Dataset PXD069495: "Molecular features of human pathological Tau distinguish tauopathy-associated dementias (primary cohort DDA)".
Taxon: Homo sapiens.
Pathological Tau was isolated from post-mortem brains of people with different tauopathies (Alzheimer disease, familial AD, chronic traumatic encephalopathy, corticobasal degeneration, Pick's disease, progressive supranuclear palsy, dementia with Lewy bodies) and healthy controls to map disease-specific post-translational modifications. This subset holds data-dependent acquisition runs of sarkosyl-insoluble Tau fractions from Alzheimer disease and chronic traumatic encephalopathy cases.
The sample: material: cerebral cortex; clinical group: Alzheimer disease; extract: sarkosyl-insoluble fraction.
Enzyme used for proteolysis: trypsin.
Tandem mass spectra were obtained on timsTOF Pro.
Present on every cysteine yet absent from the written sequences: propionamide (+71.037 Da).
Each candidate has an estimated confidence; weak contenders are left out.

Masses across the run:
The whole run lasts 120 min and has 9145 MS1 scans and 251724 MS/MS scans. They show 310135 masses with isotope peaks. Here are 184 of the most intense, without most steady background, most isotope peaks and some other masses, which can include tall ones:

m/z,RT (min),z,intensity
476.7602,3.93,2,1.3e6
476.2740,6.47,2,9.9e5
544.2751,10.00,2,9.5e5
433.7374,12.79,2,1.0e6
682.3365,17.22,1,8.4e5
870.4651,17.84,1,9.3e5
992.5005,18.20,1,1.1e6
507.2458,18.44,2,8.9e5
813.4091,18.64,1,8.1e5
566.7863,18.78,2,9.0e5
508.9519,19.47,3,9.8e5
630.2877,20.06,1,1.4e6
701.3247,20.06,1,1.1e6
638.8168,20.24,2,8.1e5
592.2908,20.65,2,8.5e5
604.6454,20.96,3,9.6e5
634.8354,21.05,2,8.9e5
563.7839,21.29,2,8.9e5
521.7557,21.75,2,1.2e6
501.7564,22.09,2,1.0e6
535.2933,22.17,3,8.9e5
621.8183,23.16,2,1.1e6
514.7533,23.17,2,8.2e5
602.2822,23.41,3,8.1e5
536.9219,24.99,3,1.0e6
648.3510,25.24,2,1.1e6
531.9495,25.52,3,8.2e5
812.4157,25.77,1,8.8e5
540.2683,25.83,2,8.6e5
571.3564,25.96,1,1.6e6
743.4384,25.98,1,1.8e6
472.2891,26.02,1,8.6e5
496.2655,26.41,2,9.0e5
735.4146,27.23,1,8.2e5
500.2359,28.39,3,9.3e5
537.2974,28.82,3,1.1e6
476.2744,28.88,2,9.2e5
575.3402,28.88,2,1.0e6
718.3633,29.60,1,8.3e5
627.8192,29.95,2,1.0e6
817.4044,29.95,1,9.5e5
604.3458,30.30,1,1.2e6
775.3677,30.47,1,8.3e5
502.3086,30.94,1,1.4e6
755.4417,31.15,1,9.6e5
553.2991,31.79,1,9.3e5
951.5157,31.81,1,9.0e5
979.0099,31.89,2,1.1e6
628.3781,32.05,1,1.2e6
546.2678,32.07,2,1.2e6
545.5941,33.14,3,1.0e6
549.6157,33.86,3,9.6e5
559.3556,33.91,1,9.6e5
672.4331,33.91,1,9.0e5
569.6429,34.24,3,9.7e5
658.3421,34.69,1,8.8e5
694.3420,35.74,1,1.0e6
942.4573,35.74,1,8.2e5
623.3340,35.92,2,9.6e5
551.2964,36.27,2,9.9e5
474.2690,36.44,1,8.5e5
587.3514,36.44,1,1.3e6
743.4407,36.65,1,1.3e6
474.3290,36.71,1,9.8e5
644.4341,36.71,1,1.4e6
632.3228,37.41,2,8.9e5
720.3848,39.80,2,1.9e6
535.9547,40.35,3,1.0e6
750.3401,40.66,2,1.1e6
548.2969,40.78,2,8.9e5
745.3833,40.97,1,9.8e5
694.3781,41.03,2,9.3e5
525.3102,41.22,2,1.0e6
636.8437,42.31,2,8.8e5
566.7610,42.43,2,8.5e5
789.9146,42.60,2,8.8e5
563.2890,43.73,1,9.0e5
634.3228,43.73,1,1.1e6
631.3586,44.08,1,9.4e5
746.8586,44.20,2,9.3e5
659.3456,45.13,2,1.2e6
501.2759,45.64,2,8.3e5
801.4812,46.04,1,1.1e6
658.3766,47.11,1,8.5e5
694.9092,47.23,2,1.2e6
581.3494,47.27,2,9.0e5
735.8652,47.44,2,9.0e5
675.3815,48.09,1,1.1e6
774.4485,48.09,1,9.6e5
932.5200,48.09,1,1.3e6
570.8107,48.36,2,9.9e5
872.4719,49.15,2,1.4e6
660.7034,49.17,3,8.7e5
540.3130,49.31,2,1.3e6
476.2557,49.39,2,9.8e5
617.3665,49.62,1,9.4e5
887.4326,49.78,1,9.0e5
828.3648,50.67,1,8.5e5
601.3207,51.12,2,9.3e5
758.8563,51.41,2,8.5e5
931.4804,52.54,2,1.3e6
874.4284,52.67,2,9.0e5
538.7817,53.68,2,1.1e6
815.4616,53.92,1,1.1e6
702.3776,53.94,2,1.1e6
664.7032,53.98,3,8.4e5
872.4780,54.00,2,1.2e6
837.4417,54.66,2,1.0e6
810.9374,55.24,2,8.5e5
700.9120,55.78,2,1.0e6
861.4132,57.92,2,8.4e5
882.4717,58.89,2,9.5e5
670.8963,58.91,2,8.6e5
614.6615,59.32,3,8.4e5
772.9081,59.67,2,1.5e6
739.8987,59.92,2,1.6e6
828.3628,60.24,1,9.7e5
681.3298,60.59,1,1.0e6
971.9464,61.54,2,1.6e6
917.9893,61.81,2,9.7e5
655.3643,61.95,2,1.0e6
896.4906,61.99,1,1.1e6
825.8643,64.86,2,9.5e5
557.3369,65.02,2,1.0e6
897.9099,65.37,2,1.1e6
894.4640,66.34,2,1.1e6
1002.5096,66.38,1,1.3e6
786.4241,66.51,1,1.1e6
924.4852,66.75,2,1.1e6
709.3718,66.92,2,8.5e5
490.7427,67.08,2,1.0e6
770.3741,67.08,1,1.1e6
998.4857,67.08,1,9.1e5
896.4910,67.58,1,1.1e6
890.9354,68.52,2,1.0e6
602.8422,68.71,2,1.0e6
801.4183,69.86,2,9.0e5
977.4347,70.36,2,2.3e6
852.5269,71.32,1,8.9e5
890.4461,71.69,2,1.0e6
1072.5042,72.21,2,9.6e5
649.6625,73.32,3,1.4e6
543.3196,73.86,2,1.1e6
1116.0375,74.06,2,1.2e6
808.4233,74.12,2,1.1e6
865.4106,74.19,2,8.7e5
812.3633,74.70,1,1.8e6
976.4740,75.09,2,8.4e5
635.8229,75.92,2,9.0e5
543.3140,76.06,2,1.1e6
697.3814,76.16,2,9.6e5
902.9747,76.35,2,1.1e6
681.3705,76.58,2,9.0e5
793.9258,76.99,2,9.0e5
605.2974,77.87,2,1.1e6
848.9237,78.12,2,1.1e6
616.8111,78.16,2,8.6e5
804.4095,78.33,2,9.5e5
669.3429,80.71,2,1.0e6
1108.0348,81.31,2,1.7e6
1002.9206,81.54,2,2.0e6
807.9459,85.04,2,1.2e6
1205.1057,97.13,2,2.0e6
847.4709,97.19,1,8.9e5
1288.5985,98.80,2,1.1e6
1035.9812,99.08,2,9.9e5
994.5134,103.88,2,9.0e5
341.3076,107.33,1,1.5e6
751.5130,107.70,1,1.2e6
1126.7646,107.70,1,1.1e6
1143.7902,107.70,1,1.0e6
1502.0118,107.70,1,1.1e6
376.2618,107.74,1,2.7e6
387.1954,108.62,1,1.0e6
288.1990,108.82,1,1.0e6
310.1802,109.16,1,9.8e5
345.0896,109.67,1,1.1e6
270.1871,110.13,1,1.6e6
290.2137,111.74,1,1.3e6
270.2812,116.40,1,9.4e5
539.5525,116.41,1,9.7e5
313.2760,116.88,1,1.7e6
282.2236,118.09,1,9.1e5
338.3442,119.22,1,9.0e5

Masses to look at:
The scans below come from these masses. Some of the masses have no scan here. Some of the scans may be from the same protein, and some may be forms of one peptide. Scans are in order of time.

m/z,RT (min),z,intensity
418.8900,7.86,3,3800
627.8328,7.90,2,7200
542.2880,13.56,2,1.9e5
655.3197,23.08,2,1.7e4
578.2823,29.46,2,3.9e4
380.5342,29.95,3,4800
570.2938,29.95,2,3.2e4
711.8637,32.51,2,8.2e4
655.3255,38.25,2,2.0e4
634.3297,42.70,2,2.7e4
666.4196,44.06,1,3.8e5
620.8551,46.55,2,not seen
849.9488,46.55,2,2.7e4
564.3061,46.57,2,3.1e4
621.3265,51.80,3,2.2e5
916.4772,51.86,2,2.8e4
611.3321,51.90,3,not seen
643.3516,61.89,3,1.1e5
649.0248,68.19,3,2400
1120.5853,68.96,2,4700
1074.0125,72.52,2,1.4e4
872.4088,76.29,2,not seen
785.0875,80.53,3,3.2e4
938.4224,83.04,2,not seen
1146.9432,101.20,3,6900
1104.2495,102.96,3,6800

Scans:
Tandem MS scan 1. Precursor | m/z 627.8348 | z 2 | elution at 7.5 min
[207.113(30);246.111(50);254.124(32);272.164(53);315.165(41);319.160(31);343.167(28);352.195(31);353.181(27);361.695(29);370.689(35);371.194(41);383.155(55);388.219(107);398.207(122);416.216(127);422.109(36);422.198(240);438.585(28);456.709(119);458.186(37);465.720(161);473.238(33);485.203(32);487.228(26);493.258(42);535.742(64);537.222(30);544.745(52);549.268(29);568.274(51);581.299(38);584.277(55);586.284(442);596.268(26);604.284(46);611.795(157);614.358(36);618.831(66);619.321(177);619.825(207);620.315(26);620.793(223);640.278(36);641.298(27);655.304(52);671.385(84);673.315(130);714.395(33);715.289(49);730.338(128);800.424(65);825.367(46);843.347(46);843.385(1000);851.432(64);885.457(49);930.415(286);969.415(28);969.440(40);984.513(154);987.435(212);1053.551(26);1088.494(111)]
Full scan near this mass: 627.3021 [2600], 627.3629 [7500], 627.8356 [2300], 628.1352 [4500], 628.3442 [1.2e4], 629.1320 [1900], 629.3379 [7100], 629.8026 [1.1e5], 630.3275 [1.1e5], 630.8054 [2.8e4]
Proposed sequence: NRPSEGPLQTR (confidence 0.85); else anything else (confidence 0.15)
Source protein: Clathrin heavy chain 1 (CLTC, Q00610)
Peak annotations:
b_2-NH3	254.124
b_5	584.277
y_5	614.358
parent-H2O^2	618.831
parent-NH3^2	619.321
parent-NH3^2 iso1	619.825
b_6	641.298
y_6	671.385
y_7	800.424
b_8	851.432
y_9	984.513

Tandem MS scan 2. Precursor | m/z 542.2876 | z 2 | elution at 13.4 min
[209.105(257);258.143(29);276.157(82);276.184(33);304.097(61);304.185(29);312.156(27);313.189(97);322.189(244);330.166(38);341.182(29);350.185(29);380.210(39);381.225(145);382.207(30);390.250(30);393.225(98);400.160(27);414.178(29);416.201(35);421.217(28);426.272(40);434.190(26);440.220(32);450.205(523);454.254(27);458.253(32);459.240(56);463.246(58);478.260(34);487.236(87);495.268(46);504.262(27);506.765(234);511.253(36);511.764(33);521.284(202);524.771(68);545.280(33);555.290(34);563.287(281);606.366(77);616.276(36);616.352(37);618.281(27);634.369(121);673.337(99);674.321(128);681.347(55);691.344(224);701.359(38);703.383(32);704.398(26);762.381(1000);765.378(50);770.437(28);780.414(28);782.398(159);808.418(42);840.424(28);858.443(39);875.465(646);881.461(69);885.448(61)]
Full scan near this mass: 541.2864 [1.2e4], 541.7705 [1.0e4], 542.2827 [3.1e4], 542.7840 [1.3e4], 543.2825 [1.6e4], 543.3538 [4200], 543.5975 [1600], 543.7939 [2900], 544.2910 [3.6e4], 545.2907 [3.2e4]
Proposed sequence: AHIAQLCEK (confidence 0.99)
Source protein: Clathrin heavy chain 1 (CLTC, Q00610) (or a close relative)
Peak annotations:
b_2	209.105
y_2-H2O	258.143
y_2	276.157
int CE	304.097
int IAQ	313.189
b_3	322.189
b_4	393.225
int QLC	416.201
int IAQL	426.272
y_3	450.205
int AQLC	487.236
b_5-NH3	504.262
y_8^2	506.765
b_5	521.284
y_4-H2O	545.280
y_4	563.287
b_6-H2O	616.352
b_6	634.369
y_5-H2O	673.337
y_5-NH3	674.321
y_5	691.344
y_6	762.381
b_7	808.418
y_7-NH3	858.443
y_7	875.465

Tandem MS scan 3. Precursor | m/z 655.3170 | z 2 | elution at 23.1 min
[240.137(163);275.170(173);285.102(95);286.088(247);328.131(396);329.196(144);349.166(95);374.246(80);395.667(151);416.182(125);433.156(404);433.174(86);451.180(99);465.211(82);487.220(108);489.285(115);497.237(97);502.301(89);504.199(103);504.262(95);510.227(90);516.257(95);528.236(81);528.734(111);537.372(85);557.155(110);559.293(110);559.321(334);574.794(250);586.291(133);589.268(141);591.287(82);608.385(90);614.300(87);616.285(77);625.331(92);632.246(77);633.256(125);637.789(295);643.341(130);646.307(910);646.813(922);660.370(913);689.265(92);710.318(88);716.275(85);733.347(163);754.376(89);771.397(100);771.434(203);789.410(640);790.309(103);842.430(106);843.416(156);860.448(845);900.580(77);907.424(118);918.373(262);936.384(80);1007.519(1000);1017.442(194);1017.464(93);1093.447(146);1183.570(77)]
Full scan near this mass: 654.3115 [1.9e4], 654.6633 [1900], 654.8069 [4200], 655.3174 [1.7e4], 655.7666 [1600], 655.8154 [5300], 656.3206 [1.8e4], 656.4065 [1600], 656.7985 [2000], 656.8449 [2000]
Proposed sequence: QCFAETGQVQK (confidence 0.99)
Source protein: Clathrin heavy chain 1 (CLTC, Q00610)
Peak annotations:
y_2	275.170
b_2-H2O	285.102
b_2-NH3	286.088
y_3	374.246
b_3-NH3	433.156
y_4	502.301
b_4-NH3	504.199
y_9^2	504.262
y_5	559.321
y_10^2	591.287
b_5-H2O	632.246
y_6-NH3	643.341
parent-H2O^2	646.307
parent-H2O^2 iso1	646.813
y_6	660.370
y_7-H2O	771.397
y_7	789.410
y_8-H2O	842.430
y_8-NH3	843.416
y_8	860.448
b_8-H2O	918.373
b_8	936.384
y_9	1007.519
b_9-H2O	1017.442

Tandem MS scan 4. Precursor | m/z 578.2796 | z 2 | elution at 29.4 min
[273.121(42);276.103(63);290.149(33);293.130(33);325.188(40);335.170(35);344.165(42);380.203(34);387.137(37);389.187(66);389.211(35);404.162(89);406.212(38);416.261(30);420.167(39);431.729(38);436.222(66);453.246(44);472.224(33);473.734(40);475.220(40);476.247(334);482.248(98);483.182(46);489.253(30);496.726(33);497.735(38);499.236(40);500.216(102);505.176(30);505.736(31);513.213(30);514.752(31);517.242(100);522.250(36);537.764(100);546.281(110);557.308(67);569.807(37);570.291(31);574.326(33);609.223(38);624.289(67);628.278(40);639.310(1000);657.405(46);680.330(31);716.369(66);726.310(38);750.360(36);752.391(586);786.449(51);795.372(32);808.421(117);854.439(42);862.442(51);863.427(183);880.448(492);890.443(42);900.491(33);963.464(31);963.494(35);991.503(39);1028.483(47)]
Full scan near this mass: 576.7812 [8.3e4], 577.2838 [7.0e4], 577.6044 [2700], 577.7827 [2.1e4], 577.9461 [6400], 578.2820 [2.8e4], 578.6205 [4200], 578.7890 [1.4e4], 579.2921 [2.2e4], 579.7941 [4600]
Proposed sequence: GAM(ox)QLYSVDR (confidence 0.99)
Source protein: Clathrin heavy chain 1 (CLTC, Q00610) (or a close relative)
Peak annotations:
y_2-NH3	273.121
b_3	276.103
y_2	290.149
b_4-NH3	387.137
int M(ox)QL	389.187
y_3	389.211
b_4	404.162
y_7-H2O^2	431.729
b_5-CH4SO	453.246
y_4	476.247
a_5	489.253
b_5-H2O	499.236
b_5-NH3	500.216
y_8-NH3^2	505.736
b_5	517.242
parent-CH4SO^2	546.281
y_5	639.310
y_6	752.391
y_7-H2O	862.442
y_7-NH3	863.427
y_7	880.448
y_8-CH4SO	963.494

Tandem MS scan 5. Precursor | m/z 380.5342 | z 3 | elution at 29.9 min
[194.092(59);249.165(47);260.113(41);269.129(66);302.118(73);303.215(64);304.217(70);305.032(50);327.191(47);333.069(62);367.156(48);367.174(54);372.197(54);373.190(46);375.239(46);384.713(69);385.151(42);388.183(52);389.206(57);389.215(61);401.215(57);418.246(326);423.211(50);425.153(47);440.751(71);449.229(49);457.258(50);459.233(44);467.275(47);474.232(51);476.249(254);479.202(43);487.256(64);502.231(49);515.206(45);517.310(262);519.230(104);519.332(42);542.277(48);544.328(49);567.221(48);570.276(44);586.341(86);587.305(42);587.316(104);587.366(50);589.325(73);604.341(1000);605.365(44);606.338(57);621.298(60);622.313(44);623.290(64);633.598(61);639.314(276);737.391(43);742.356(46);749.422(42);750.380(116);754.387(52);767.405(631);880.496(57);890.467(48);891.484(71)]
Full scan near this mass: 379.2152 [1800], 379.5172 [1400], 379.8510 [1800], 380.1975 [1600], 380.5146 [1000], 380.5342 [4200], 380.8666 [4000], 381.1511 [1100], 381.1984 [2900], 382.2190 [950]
Proposed sequence: MQLYSVDRK (confidence 0.99)
Source protein: Clathrin heavy chain 1 (CLTC, Q00610) (or a close relative)
Peak annotations:
y_2	303.215
b_3	373.190
y_3-NH3	401.215
y_3	418.246
y_7^2	440.751
y_4	517.310
b_4-NH3	519.230
y_5-H2O	586.341
y_5-NH3	587.316
y_5	604.341
b_5	623.290
y_6-NH3	750.380
y_6	767.405
y_7	880.496

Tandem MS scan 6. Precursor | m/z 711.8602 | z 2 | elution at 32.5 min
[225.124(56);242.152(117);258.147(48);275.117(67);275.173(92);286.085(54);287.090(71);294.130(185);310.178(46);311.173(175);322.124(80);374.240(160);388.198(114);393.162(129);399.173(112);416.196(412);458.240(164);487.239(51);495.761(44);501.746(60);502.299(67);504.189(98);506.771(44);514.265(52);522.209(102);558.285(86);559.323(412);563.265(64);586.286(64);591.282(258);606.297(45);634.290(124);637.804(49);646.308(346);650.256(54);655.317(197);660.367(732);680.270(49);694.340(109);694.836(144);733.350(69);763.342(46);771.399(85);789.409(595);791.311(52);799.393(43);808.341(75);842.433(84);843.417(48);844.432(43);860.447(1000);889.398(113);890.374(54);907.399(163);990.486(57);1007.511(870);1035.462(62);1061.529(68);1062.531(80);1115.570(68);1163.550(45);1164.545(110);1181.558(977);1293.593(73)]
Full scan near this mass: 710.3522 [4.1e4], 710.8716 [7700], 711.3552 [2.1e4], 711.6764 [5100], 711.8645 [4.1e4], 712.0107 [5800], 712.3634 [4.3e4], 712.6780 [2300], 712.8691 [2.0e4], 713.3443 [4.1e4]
Compared with scan 3, this peptide measures about 113.09 Da heavier. Recurring here: that scan's y_3, y_4, y_5, y_6, y_7, y_8, y_9 and y_10^2.
Proposed sequence: IQCFAETGQVQK (confidence 0.99)
Source protein: Clathrin heavy chain 1 (CLTC, Q00610)
Peak annotations:
b_2-NH3	225.124
b_2	242.152
y_2-NH3	258.147
y_2	275.173
int CF	322.124
y_3	374.240
a_3	388.198
b_3-NH3	399.173
b_3	416.196
y_4	502.299
y_5	559.323
b_4	563.265
y_10^2	591.282
b_5	634.290
y_11-H2O^2	646.308
y_11^2	655.317
y_6	660.367
b_6	763.342
y_7-H2O	771.399
y_7	789.409
y_8-H2O	842.433
y_8-NH3	843.417
y_8	860.447
y_9-NH3	990.486
y_9	1007.511
y_10-H2O	1163.550
y_10-NH3	1164.545
y_10	1181.558

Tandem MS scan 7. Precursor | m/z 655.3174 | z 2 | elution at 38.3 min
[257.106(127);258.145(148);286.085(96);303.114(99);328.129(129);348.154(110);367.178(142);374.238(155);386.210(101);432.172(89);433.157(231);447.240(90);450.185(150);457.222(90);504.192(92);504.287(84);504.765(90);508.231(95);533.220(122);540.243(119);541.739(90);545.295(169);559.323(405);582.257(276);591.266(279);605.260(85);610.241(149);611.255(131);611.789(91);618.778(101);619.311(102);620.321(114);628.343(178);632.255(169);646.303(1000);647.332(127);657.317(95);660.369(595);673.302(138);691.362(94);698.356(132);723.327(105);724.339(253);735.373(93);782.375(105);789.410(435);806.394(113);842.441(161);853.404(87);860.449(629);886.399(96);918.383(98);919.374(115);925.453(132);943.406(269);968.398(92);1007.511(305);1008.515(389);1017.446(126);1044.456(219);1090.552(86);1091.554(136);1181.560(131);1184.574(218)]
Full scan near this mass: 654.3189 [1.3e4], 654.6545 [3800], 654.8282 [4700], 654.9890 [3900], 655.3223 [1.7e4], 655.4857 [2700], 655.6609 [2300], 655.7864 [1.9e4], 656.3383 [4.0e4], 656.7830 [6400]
Same precursor as scan 3, but 15 min later. The peaks in common include that scan's y_3, y_5, y_6, y_7, y_8 and y_9.
Proposed sequence: QCFAETGQVQK (confidence 0.99)
Source protein: Clathrin heavy chain 1 (CLTC, Q00610)
Peak annotations:
y_2-NH3	258.145
b_2-NH3	286.085
b_2	303.114
int FAE	348.154
y_3	374.238
y_7-H2O^2	386.210
b_3-H2O	432.172
b_3-NH3	433.157
b_3	450.185
b_4-NH3	504.192
y_5	559.323
b_5-H2O	632.255
parent-H2O^2	646.303
y_6	660.369
y_7	789.410
y_8-H2O	842.441
y_8	860.449
b_8-H2O	918.383
b_8-NH3	919.374
y_9	1007.511
b_9-H2O	1017.446
y_10	1181.560

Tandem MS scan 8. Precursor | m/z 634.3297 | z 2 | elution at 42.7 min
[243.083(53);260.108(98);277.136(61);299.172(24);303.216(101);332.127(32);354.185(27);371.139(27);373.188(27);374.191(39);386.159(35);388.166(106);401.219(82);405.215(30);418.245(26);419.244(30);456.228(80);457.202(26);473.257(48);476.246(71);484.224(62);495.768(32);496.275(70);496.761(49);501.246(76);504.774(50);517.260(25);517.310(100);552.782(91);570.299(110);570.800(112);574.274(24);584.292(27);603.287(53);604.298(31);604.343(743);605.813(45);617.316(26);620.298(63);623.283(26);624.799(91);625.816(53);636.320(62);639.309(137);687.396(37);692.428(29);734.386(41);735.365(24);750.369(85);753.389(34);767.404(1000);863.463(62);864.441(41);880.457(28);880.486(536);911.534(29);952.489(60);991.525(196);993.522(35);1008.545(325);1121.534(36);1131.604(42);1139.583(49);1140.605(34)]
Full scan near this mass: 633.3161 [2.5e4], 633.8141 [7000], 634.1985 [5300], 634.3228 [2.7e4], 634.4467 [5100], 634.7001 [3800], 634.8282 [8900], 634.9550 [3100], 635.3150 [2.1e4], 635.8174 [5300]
Relative to scan 5, the neutral mass is about 128.06 Da heavier. Recurring here: that scan's y_2, y_3, y_4, y_5, y_6 and y_7. Shifted by that mass, divided by the ion's charge: that scan's b_3 to 501.246 (b_5 here), y_7^2 to 504.774 (y_8^2 here).
Proposed sequence: GAMQLYSVDRK (confidence 0.99)
Source protein: Clathrin heavy chain 1 (CLTC, Q00610) (or a close relative)
Peak annotations:
b_3	260.108
y_2	303.216
b_4-NH3	371.139
int MQL	373.188
b_4	388.166
y_3-NH3	401.219
int QLY	405.215
y_3	418.245
a_5	473.257
b_5-NH3	484.224
y_8-H2O^2	495.768
b_5	501.246
y_8^2	504.774
y_4	517.310
y_9^2	570.299
y_9^2 iso1	570.800
y_5	604.343
y_10^2	605.813
parent-NH3^2	625.816
y_6-NH3	750.369
y_6	767.404
y_7-NH3	863.463
y_7	880.486
y_8-NH3	991.525
y_8	1008.545
b_10	1121.534
y_9	1139.583

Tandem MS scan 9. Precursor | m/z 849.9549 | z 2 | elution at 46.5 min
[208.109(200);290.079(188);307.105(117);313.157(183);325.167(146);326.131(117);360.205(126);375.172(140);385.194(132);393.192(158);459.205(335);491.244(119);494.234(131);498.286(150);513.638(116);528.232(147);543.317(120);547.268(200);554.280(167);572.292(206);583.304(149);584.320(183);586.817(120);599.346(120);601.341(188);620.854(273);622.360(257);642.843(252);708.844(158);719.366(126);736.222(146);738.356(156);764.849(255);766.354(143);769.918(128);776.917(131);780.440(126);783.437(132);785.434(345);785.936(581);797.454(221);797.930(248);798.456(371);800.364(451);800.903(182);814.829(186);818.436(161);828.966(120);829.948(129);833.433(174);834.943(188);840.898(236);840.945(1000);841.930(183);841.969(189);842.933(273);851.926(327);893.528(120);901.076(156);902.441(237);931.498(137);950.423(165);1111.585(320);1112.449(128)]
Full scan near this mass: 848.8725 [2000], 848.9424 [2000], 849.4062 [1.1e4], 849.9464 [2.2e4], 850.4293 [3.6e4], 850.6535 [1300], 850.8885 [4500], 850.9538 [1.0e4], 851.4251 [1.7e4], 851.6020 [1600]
Proposed sequence: ESLELCRPVLQQGR (confidence 0.35); else anything else (confidence 0.65)
Source protein: Clathrin heavy chain 1 (CLTC, Q00610), if the peptide is right
Peak annotations:
y_3	360.205
b_4	459.205
b_8-H2O^2	491.244
b_5-H2O	554.280
b_5	572.292
y_5-NH3	584.320
y_5	601.341
y_10^2	620.854
y_13-NH3^2	776.917
y_7-NH3	780.440
y_13^2	785.434
y_13^2 iso1	785.936
y_7	797.454
parent-H2O^2	840.945
b_7	902.441

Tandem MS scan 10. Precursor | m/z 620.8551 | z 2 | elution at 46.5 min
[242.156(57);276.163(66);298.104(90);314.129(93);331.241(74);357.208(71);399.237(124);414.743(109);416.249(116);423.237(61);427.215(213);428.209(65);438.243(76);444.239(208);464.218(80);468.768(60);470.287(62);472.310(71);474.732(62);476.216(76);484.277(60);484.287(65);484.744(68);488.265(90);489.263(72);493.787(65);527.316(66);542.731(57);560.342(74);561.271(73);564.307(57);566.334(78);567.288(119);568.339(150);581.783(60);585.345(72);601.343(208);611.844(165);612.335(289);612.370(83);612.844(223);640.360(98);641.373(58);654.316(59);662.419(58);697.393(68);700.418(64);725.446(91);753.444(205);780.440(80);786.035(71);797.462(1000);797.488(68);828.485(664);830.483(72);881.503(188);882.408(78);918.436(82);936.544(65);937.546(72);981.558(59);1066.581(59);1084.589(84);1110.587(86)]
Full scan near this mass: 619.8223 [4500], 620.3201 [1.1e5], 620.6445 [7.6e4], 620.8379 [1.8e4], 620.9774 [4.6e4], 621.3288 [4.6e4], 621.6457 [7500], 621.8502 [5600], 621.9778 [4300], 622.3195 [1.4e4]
Proposed sequence: LCRPVLQQGR (confidence 0.99)
Source protein: Clathrin heavy chain 1 (CLTC, Q00610)
Peak annotations:
y_7^2	399.237
b_3-NH3	427.215
int CRP	428.209
b_3	444.239
y_8-NH3^2	468.768
y_9^2	564.307
int PVLQQ	566.334
y_5	601.343
parent-H2O^2	611.844
parent-NH3^2	612.335
b_5	640.360
y_6	700.418
a_6	725.446
b_6	753.444
y_7-NH3	780.440
y_7	797.462
b_7	881.503
y_8-NH3	936.544
y_8-NH3 iso1	937.546
b_9	1066.581
y_9-NH3	1110.587

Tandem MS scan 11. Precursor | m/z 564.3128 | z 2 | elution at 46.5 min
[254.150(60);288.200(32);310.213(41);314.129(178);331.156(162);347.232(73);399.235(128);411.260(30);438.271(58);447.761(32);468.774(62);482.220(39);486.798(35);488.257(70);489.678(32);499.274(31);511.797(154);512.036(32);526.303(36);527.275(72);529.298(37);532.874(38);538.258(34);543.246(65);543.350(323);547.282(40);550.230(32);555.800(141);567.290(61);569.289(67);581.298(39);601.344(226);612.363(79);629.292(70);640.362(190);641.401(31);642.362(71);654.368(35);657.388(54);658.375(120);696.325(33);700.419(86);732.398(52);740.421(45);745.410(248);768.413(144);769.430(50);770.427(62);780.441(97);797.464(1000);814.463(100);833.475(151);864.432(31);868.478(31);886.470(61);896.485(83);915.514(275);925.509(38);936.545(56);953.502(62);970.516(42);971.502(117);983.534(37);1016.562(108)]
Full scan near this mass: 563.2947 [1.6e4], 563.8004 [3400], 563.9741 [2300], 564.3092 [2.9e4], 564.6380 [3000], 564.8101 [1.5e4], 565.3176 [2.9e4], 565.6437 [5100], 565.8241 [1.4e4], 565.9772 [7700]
Compared with scan 10, the neutral mass is about 113.08 Da lighter. Recurring here: scan 10's y_5, y_6, y_7 and y_7^2. Shifted by that mass: scan 10's b_3 to 331.156 (b_2 here), b_5 to 527.275 (b_4 here), b_6 to 640.362 (b_5 here), b_7 to 768.413 (b_6 here), b_9 to 953.502 (b_8 here).
Proposed sequence: CRPVLQQGR (confidence 0.99)
Source protein: Clathrin heavy chain 1 (CLTC, Q00610)
Peak annotations:
int PVL	310.213
b_2-NH3	314.129
b_2	331.156
y_7^2	399.235
int PVLQ	438.271
y_8-NH3^2	468.774
y_4	488.257
b_4	527.275
parent-NH3^2	555.800
y_5	601.344
a_5	612.363
b_5	640.362
y_6	700.419
a_6	740.421
b_6	768.413
y_7-NH3	780.441
y_7	797.464
b_7	896.485
a_8	925.509
y_8-NH3	936.545
b_8	953.502

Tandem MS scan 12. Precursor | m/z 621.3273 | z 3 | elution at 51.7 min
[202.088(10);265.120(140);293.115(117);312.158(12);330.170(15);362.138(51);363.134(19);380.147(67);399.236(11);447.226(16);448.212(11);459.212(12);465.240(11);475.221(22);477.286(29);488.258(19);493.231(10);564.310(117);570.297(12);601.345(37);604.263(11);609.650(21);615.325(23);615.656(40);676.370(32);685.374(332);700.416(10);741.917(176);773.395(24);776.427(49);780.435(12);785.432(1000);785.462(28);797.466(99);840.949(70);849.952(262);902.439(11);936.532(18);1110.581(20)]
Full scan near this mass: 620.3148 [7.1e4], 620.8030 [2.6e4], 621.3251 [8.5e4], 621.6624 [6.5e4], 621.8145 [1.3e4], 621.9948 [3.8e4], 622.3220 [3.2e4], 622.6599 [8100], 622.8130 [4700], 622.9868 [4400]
Against scan 10, the neutral mass is about 621.26 Da heavier. Shared peaks include that scan's y_5, y_6, y_7, y_7^2 and y_9^2.
Proposed sequence: YESLELCRPVLQQGR (confidence 0.99)
Source protein: Clathrin heavy chain 1 (CLTC, Q00610)
Peak annotations:
a_2	265.120
b_2	293.115
int ESL-H2O	312.158
int ESL	330.170
b_3-H2O	362.138
b_3	380.147
y_7^2	399.236
int ESLE	459.212
b_4-H2O	475.221
y_8^2	477.286
y_4	488.258
b_4	493.231
y_9^2	564.310
y_5	601.345
b_5-H2O	604.263
parent-H2O^3	615.325
parent-NH3^3	615.656
y_11-H2O^2	676.370
y_11^2	685.374
y_6	700.416
y_12^2	741.917
y_13-H2O^2	776.427
y_7-NH3	780.435
y_13^2	785.432
y_7	797.466
y_14-H2O^2	840.949
y_14^2	849.952
y_8-NH3	936.532
y_9-NH3	1110.581

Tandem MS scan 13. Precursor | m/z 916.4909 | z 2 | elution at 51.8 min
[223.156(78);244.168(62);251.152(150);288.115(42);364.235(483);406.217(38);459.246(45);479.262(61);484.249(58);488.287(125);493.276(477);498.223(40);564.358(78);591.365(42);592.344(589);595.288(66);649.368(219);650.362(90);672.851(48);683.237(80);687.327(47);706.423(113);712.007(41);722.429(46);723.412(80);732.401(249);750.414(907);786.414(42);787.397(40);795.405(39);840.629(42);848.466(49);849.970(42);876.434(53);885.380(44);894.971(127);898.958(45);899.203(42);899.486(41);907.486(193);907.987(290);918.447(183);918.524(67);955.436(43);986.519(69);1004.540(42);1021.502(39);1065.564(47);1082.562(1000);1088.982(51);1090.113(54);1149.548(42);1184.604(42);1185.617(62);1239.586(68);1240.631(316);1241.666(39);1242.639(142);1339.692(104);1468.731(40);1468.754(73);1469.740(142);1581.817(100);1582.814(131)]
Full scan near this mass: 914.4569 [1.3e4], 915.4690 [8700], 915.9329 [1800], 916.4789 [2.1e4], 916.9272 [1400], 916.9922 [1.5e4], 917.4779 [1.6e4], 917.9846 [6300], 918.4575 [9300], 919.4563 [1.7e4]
Proposed sequence: HIIEVGTPPTGNQPFPK (confidence 0.99)
Source protein: Clathrin heavy chain 1 (CLTC, Q00610)
Peak annotations:
a_2	223.156
y_2	244.168
b_2	251.152
b_3	364.235
y_9-H2O^2	484.249
y_4	488.287
b_4	493.276
b_5	592.344
b_6	649.368
b_13^2	672.851
b_7-H2O	732.401
b_7	750.414
y_7	787.397
parent-H2O^2	907.486
parent-NH3^2	907.987
y_10	1082.562
y_12	1240.631
y_13	1339.692
y_14	1468.754
y_15	1581.817
y_15 iso1	1582.814

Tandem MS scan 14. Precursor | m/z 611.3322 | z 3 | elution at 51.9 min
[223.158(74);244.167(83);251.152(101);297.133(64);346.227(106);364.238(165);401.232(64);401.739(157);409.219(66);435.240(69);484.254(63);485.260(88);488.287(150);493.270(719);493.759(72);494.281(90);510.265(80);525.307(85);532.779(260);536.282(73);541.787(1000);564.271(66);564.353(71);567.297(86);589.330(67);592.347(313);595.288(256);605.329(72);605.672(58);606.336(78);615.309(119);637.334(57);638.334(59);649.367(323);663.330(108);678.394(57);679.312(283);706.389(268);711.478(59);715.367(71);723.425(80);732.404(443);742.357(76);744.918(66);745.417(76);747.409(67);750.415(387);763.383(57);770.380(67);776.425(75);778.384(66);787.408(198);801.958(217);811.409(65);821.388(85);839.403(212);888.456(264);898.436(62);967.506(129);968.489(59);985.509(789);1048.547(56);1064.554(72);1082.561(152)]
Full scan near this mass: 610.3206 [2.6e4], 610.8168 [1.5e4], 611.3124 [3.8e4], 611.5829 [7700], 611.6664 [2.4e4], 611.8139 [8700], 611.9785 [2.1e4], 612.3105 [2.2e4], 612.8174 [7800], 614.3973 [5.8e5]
Same neutral mass as scan 13, in a different charge state and at about the same time. Recurring here: that scan's b_4, b_5, b_6, b_7, y_2, y_4, y_7 and y_10.
Proposed sequence: HIIEVGTPPTGNQPFPK (confidence 0.99)
Source protein: Clathrin heavy chain 1 (CLTC, Q00610)
Peak annotations:
a_2	223.158
y_2	244.167
b_2	251.152
b_3-H2O	346.227
b_3	364.238
y_9-H2O^2	484.254
y_4	488.287
b_4	493.270
y_10-H2O^2	532.779
y_10^2	541.787
a_5	564.353
b_5	592.347
parent-H2O^3	605.329
b_6	649.367
b_7-H2O	732.404
b_7	750.415
y_7-NH3	770.380
y_7	787.408
y_8	888.456
y_9-H2O	967.506
y_9-NH3	968.489
y_9	985.509
y_10-H2O	1064.554
y_10	1082.561

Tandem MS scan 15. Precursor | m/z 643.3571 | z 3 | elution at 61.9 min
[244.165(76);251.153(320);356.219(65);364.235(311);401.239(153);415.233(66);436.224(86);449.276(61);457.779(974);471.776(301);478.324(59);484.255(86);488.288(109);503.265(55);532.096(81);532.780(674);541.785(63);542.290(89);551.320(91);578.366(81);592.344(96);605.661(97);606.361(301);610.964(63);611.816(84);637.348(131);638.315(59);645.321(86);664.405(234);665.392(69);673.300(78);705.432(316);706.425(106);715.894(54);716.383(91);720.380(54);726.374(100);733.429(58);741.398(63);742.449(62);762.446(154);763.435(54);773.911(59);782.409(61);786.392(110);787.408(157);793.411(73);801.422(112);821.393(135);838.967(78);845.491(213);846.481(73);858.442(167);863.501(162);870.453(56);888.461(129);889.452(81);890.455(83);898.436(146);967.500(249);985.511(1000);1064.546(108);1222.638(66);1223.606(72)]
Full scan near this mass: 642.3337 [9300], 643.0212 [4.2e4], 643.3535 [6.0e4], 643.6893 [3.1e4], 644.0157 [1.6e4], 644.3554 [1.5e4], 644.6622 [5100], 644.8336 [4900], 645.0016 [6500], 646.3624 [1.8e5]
Proposed sequence: none found

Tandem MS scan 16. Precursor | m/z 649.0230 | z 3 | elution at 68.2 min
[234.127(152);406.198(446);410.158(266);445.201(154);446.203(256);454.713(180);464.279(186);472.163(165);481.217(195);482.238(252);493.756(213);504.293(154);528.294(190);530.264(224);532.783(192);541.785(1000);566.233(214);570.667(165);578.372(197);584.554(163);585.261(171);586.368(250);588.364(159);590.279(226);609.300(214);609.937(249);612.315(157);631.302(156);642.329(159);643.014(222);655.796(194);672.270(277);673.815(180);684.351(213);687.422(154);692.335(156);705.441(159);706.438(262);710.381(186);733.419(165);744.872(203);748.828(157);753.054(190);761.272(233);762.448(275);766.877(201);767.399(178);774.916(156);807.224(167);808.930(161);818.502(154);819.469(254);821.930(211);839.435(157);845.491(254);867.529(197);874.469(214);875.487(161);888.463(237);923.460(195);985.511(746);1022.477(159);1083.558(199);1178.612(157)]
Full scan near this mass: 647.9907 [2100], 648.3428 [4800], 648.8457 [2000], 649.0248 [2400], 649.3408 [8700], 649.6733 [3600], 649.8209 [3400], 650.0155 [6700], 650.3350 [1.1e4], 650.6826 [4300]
Compared with scan 14, this peptide measures about 113.07 Da heavier. Recurring here: that scan's y_8, y_9 and y_10^2. Moved by the same mass: scan 14's b_6 to 762.448 (b_7 here).
Proposed sequence: LHIIEVGTPPTGNQPFPK (confidence 0.90)
Source protein: Clathrin heavy chain 1 (CLTC, Q00610)
Peak annotations:
y_10-H2O^2	532.783
y_10^2	541.785
y_12-NH3^2	612.315
parent-H2O^3	643.014
b_6-H2O	687.422
b_6	705.441
b_7	762.448
y_16-NH3^2	839.435
b_8-H2O	845.491
y_8	888.463
y_9	985.511

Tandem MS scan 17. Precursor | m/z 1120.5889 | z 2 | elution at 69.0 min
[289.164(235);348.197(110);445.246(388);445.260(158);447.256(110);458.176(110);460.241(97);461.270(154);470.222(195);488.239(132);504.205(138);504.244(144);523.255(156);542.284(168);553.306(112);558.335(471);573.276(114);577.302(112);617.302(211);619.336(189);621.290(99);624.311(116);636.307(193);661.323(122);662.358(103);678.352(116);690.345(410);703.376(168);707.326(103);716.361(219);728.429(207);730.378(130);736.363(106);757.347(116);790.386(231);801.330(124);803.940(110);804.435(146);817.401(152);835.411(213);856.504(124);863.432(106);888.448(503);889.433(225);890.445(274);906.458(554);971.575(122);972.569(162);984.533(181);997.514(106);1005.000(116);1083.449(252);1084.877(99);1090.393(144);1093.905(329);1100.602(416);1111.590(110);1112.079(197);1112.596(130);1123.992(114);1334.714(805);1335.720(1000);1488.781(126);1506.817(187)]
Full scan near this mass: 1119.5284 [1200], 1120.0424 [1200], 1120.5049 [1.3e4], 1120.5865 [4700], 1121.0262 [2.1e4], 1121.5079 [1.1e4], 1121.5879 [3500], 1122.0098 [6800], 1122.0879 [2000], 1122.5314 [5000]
Proposed sequence: SGETIFVTAPHEATAGIIGVNR (confidence 0.99)
Source protein: Clathrin heavy chain 1 (CLTC, Q00610)
Peak annotations:
y_2	289.164
y_4	445.246
a_5	460.241
b_5-H2O	470.222
b_5	488.239
y_11-NH3^2	542.284
y_5	558.335
b_6-H2O	617.302
y_12^2	619.336
y_14^2	703.376
b_7-H2O	716.361
y_7	728.429
b_8-H2O	817.401
b_8	835.411
b_9-H2O	888.448
b_9	906.458
y_10	971.575
y_11	1100.602
parent-H2O^2	1111.590
parent-NH3^2	1112.079
y_13	1334.714
y_13 iso1	1335.720
y_15-H2O	1488.781
y_15	1506.817

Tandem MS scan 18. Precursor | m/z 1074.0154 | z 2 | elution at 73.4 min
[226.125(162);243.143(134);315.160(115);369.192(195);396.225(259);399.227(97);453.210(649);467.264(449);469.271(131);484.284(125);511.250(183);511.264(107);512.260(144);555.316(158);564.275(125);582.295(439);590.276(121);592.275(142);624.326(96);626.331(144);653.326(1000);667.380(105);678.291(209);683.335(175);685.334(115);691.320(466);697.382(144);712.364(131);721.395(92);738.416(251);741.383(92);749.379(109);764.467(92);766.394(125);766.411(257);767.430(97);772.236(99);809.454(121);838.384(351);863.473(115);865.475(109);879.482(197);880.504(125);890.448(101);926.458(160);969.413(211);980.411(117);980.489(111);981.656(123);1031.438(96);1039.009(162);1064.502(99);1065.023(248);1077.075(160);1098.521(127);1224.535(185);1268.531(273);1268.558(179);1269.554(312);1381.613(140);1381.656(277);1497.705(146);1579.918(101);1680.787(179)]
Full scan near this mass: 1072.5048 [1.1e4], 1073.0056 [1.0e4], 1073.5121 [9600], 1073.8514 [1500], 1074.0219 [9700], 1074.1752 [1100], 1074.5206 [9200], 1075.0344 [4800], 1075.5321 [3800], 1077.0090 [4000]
Proposed sequence: APQVADAILGNQMFTHYDR (confidence 0.99)
Source protein: Clathrin heavy chain 1 (CLTC, Q00610)
Peak annotations:
b_4	396.225
y_3	453.210
b_5	467.264
int PQVAD	511.250
b_6-H2O	564.275
b_6	582.295
y_4	590.276
b_7	653.326
y_5	691.320
a_8	738.416
b_8-NH3	749.379
b_8	766.411
y_6	838.384
b_9	879.482
y_7	969.413
parent-H2O^2	1065.023
y_10	1268.558
y_11	1381.613
y_14	1680.787

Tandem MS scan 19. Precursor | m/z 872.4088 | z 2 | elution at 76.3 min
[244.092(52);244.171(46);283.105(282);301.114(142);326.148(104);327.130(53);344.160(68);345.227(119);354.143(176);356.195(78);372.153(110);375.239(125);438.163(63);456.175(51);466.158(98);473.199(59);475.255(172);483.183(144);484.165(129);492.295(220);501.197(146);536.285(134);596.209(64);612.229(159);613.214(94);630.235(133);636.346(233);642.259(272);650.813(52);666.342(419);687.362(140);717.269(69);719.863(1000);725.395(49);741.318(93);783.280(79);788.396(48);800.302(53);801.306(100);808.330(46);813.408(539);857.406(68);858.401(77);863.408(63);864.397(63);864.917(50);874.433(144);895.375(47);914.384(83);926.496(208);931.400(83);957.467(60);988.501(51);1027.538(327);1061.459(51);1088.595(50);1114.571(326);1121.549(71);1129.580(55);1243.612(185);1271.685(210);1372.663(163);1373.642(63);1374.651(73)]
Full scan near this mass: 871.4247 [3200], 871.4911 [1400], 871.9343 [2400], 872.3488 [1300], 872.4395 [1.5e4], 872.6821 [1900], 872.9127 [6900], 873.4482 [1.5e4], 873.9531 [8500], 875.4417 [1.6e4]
Proposed sequence: EGNAEESTLFCFAVR (confidence 0.99)
Source protein: Clathrin heavy chain 1 (CLTC, Q00610)
Peak annotations:
b_3-H2O	283.105
b_3	301.114
a_4	344.160
y_3	345.227
b_4-H2O	354.143
b_4	372.153
a_5	473.199
b_5-H2O	483.183
b_5-NH3	484.165
y_4	492.295
b_5	501.197
b_6-H2O	612.229
b_6-NH3	613.214
b_6	630.235
y_5	666.342
b_7	717.269
b_8-H2O	800.302
y_6	813.408
parent-H2O^2	863.408
b_9-NH3	914.384
y_7	926.496
b_9	931.400
y_8	1027.538
b_10-NH3	1061.459
y_9	1114.571
y_10	1243.612
y_11	1372.663

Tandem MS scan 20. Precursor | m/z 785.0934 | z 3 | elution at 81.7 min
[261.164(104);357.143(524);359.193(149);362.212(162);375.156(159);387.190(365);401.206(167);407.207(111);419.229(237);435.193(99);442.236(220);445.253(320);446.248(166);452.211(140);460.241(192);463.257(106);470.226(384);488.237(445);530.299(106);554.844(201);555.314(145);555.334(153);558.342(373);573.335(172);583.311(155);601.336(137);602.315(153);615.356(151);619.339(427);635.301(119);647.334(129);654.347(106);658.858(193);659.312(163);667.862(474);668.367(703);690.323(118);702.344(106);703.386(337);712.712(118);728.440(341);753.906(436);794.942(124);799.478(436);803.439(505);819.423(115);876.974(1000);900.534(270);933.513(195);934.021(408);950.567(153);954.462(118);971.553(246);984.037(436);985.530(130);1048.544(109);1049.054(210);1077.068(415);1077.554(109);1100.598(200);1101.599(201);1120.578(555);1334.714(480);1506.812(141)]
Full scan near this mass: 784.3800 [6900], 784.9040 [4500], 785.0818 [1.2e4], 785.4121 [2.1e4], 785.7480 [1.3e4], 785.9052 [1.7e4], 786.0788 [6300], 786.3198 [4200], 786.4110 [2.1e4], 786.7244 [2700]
Against scan 17, this peptide measures about 113.10 Da heavier. Shared peaks include that scan's y_5, y_7, y_10, y_11, y_12^2, y_13, y_14^2 and y_15.
Proposed sequence: ISGETIFVTAPHEATAGIIGVNR (confidence 0.99)
Source protein: Clathrin heavy chain 1 (CLTC, Q00610)
Peak annotations:
a_4	359.193
b_4	387.190
int GETI	401.206
int FVTA	419.229
y_4	445.253
a_5	460.241
b_5-H2O	470.226
b_5	488.237
y_5	558.342
b_6-H2O	583.311
y_12^2	619.339
y_13-H2O^2	658.858
y_13^2	667.862
y_13^2 iso1	668.367
y_14^2	703.386
y_7	728.440
y_15^2	753.906
y_8	799.478
y_16^2	803.439
y_17^2	876.974
y_9	900.534
y_18^2	933.513
y_18^2 iso1	934.021
y_10	971.553
y_19^2	984.037
y_20^2	1048.544
y_20^2 iso1	1049.054
y_21^2	1077.068
y_11	1100.598
y_11 iso1	1101.599
y_22^2	1120.578
y_13	1334.714
y_15	1506.812

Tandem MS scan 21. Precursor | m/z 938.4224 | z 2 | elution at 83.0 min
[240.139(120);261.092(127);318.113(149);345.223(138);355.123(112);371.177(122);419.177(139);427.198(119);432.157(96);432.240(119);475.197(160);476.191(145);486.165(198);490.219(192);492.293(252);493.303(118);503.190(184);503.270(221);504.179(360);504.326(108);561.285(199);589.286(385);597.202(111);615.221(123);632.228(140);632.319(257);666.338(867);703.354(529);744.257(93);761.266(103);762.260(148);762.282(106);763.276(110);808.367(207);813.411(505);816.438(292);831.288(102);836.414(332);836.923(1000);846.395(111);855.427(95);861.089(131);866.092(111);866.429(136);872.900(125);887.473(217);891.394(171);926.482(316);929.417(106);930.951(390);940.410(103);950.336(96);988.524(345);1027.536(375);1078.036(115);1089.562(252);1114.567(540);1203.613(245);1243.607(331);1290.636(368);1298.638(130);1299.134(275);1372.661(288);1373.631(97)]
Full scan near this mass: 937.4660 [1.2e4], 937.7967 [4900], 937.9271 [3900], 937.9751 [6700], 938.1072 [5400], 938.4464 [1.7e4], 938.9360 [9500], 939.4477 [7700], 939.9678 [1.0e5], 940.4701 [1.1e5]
Proposed sequence: MEGNAEESTLFCFAVR picked at isotope +1 (confidence 0.55); else MEGN(deam)AEESTLFCFAVR (confidence 0.20); else anything else (confidence 0.25)
Either deamidation, or the instrument picked a heavier isotope.
Source protein: Clathrin heavy chain 1 (CLTC, Q00610), if the peptide is right
Peak annotations for the first candidate:
b_2	261.092
b_3	318.113
y_3	345.223
b_4	432.157
a_5	475.197
b_5-NH3	486.165
y_4	492.293
b_5	503.190
b_6	632.228
y_5	666.338
b_7-NH3	744.257
b_7	761.266
y_6	813.411
b_8-NH3	831.288
y_7	926.482
parent-NH3^2	929.417
y_8	1027.536
y_9	1114.567
y_10	1243.607
y_11	1372.661

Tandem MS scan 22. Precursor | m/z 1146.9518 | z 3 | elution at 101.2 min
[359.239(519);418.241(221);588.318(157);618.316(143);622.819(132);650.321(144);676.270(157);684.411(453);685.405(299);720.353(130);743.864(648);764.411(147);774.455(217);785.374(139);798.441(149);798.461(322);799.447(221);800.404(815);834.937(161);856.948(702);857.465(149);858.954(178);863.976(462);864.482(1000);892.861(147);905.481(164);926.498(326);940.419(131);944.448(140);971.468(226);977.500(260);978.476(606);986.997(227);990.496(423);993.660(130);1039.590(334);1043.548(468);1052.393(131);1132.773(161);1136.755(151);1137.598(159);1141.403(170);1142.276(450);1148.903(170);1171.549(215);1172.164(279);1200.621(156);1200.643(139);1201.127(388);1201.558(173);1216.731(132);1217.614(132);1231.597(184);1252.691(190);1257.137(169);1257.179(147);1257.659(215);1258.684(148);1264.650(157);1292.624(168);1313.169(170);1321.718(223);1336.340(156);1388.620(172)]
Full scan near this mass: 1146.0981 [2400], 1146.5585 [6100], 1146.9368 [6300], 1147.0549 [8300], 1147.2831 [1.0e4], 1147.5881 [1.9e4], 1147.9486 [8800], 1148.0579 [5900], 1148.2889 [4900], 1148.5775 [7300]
Proposed sequence: KGQVLSVCVEEENIIPYITNVLQNPDLALR (confidence 0.90)
Source protein: Clathrin heavy chain 1 (CLTC, Q00610)
Peak annotations:
y_3	359.239
y_6	684.411
b_13^2	743.864
y_7	798.441
b_14^2	800.404
b_15^2	856.948
y_15^2	863.976
b_16^2	905.481
y_8	926.498
b_17-NH3^2	978.476
b_17^2	986.997
y_9	1039.590
b_18^2	1043.548
b_21^2	1200.621
b_21^2 iso1	1201.127
y_11	1252.691
b_22^2	1257.179

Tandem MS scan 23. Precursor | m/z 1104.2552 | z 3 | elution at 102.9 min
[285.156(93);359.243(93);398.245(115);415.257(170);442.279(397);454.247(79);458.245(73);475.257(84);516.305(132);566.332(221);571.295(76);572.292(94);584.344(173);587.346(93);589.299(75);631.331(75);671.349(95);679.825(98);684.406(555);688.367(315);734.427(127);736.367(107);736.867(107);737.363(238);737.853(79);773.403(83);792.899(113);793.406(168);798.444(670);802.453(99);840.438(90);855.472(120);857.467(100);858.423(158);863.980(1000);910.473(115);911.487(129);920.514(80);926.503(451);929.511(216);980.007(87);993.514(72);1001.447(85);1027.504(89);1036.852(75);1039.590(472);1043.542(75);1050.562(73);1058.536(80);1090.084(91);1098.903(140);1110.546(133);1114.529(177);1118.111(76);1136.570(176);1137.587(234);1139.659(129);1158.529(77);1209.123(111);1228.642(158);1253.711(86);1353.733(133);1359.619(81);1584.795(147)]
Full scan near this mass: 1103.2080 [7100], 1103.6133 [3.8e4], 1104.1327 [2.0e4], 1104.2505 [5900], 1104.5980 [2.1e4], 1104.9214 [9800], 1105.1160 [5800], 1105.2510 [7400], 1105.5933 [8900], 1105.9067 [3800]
Compared with scan 22, this peptide measures about 128.09 Da lighter. Recurring here: that scan's y_3, y_6, y_7, y_8, y_9 and y_15^2.
Proposed sequence: GQVLSVCVEEENIIPYITNVLQNPDLALR (confidence 0.90)
Source protein: Clathrin heavy chain 1 (CLTC, Q00610)
Peak annotations:
b_3	285.156
y_3	359.243
b_4	398.245
int PYIT	475.257
b_6-H2O	566.332
b_6	584.344
y_5	587.346
int PYITN	589.299
y_6	684.406
int PYITNV	688.367
y_7	798.444
b_8-NH3	840.438
y_15-NH3^2	855.472
b_8	857.467
y_15^2	863.980
y_16^2	920.514
y_8	926.503
y_9	1039.590
y_19-NH3^2	1090.084
y_12	1353.733
b_14	1584.795

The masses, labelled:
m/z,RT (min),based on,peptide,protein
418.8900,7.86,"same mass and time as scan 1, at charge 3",NRPSEGPLQTR,CLTC
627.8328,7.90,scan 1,NRPSEGPLQTR,CLTC
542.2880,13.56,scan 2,AHIAQLCEK,CLTC (or a close relative)
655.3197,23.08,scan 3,QCFAETGQVQK,CLTC
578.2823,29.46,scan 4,GAM(ox)QLYSVDR,CLTC (or a close relative)
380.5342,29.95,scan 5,MQLYSVDRK,CLTC (or a close relative)
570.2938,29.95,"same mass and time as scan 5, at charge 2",MQLYSVDRK,CLTC (or a close relative)
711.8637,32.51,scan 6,IQCFAETGQVQK,CLTC
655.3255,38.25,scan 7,QCFAETGQVQK,CLTC
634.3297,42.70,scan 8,GAMQLYSVDRK,CLTC (or a close relative)
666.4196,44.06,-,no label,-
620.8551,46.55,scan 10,LCRPVLQQGR,CLTC
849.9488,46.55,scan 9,ESLELCRPVLQQGR (only a guess),"CLTC, if the peptide is right"
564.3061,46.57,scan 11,CRPVLQQGR,CLTC
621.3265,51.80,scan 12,YESLELCRPVLQQGR,CLTC
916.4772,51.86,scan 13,HIIEVGTPPTGNQPFPK,CLTC
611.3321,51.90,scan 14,HIIEVGTPPTGNQPFPK,CLTC
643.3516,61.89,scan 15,no label,-
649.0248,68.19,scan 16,LHIIEVGTPPTGNQPFPK,CLTC
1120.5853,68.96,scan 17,SGETIFVTAPHEATAGIIGVNR,CLTC
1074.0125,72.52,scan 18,APQVADAILGNQMFTHYDR,CLTC
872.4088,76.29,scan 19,EGNAEESTLFCFAVR,CLTC
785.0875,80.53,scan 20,ISGETIFVTAPHEATAGIIGVNR,CLTC
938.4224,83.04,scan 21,MEGNAEESTLFCFAVR picked at isotope +1 (uncertain),"CLTC, if the peptide is right"
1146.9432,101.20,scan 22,KGQVLSVCVEEENIIPYITNVLQNPDLALR,CLTC
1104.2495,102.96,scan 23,GQVLSVCVEEENIIPYITNVLQNPDLALR,CLTC

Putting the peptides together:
- Scans 1, 2, 3, 4, 5, 6, 7, 8, 10, 11, 12, 13, 14, 16, 17, 18, 19, 20, 22 and 23: 18 peptides of Clathrin heavy chain 1 (CLTC, Q00610). These scans cover residues 179-189, 207-221, 228-245, 298-350, 430-444, 489-500, 573-583 and 592-619 of its 1675 residues. 4 of the peptides could also come from a close relative. Scans 9 and 21 may belong here too.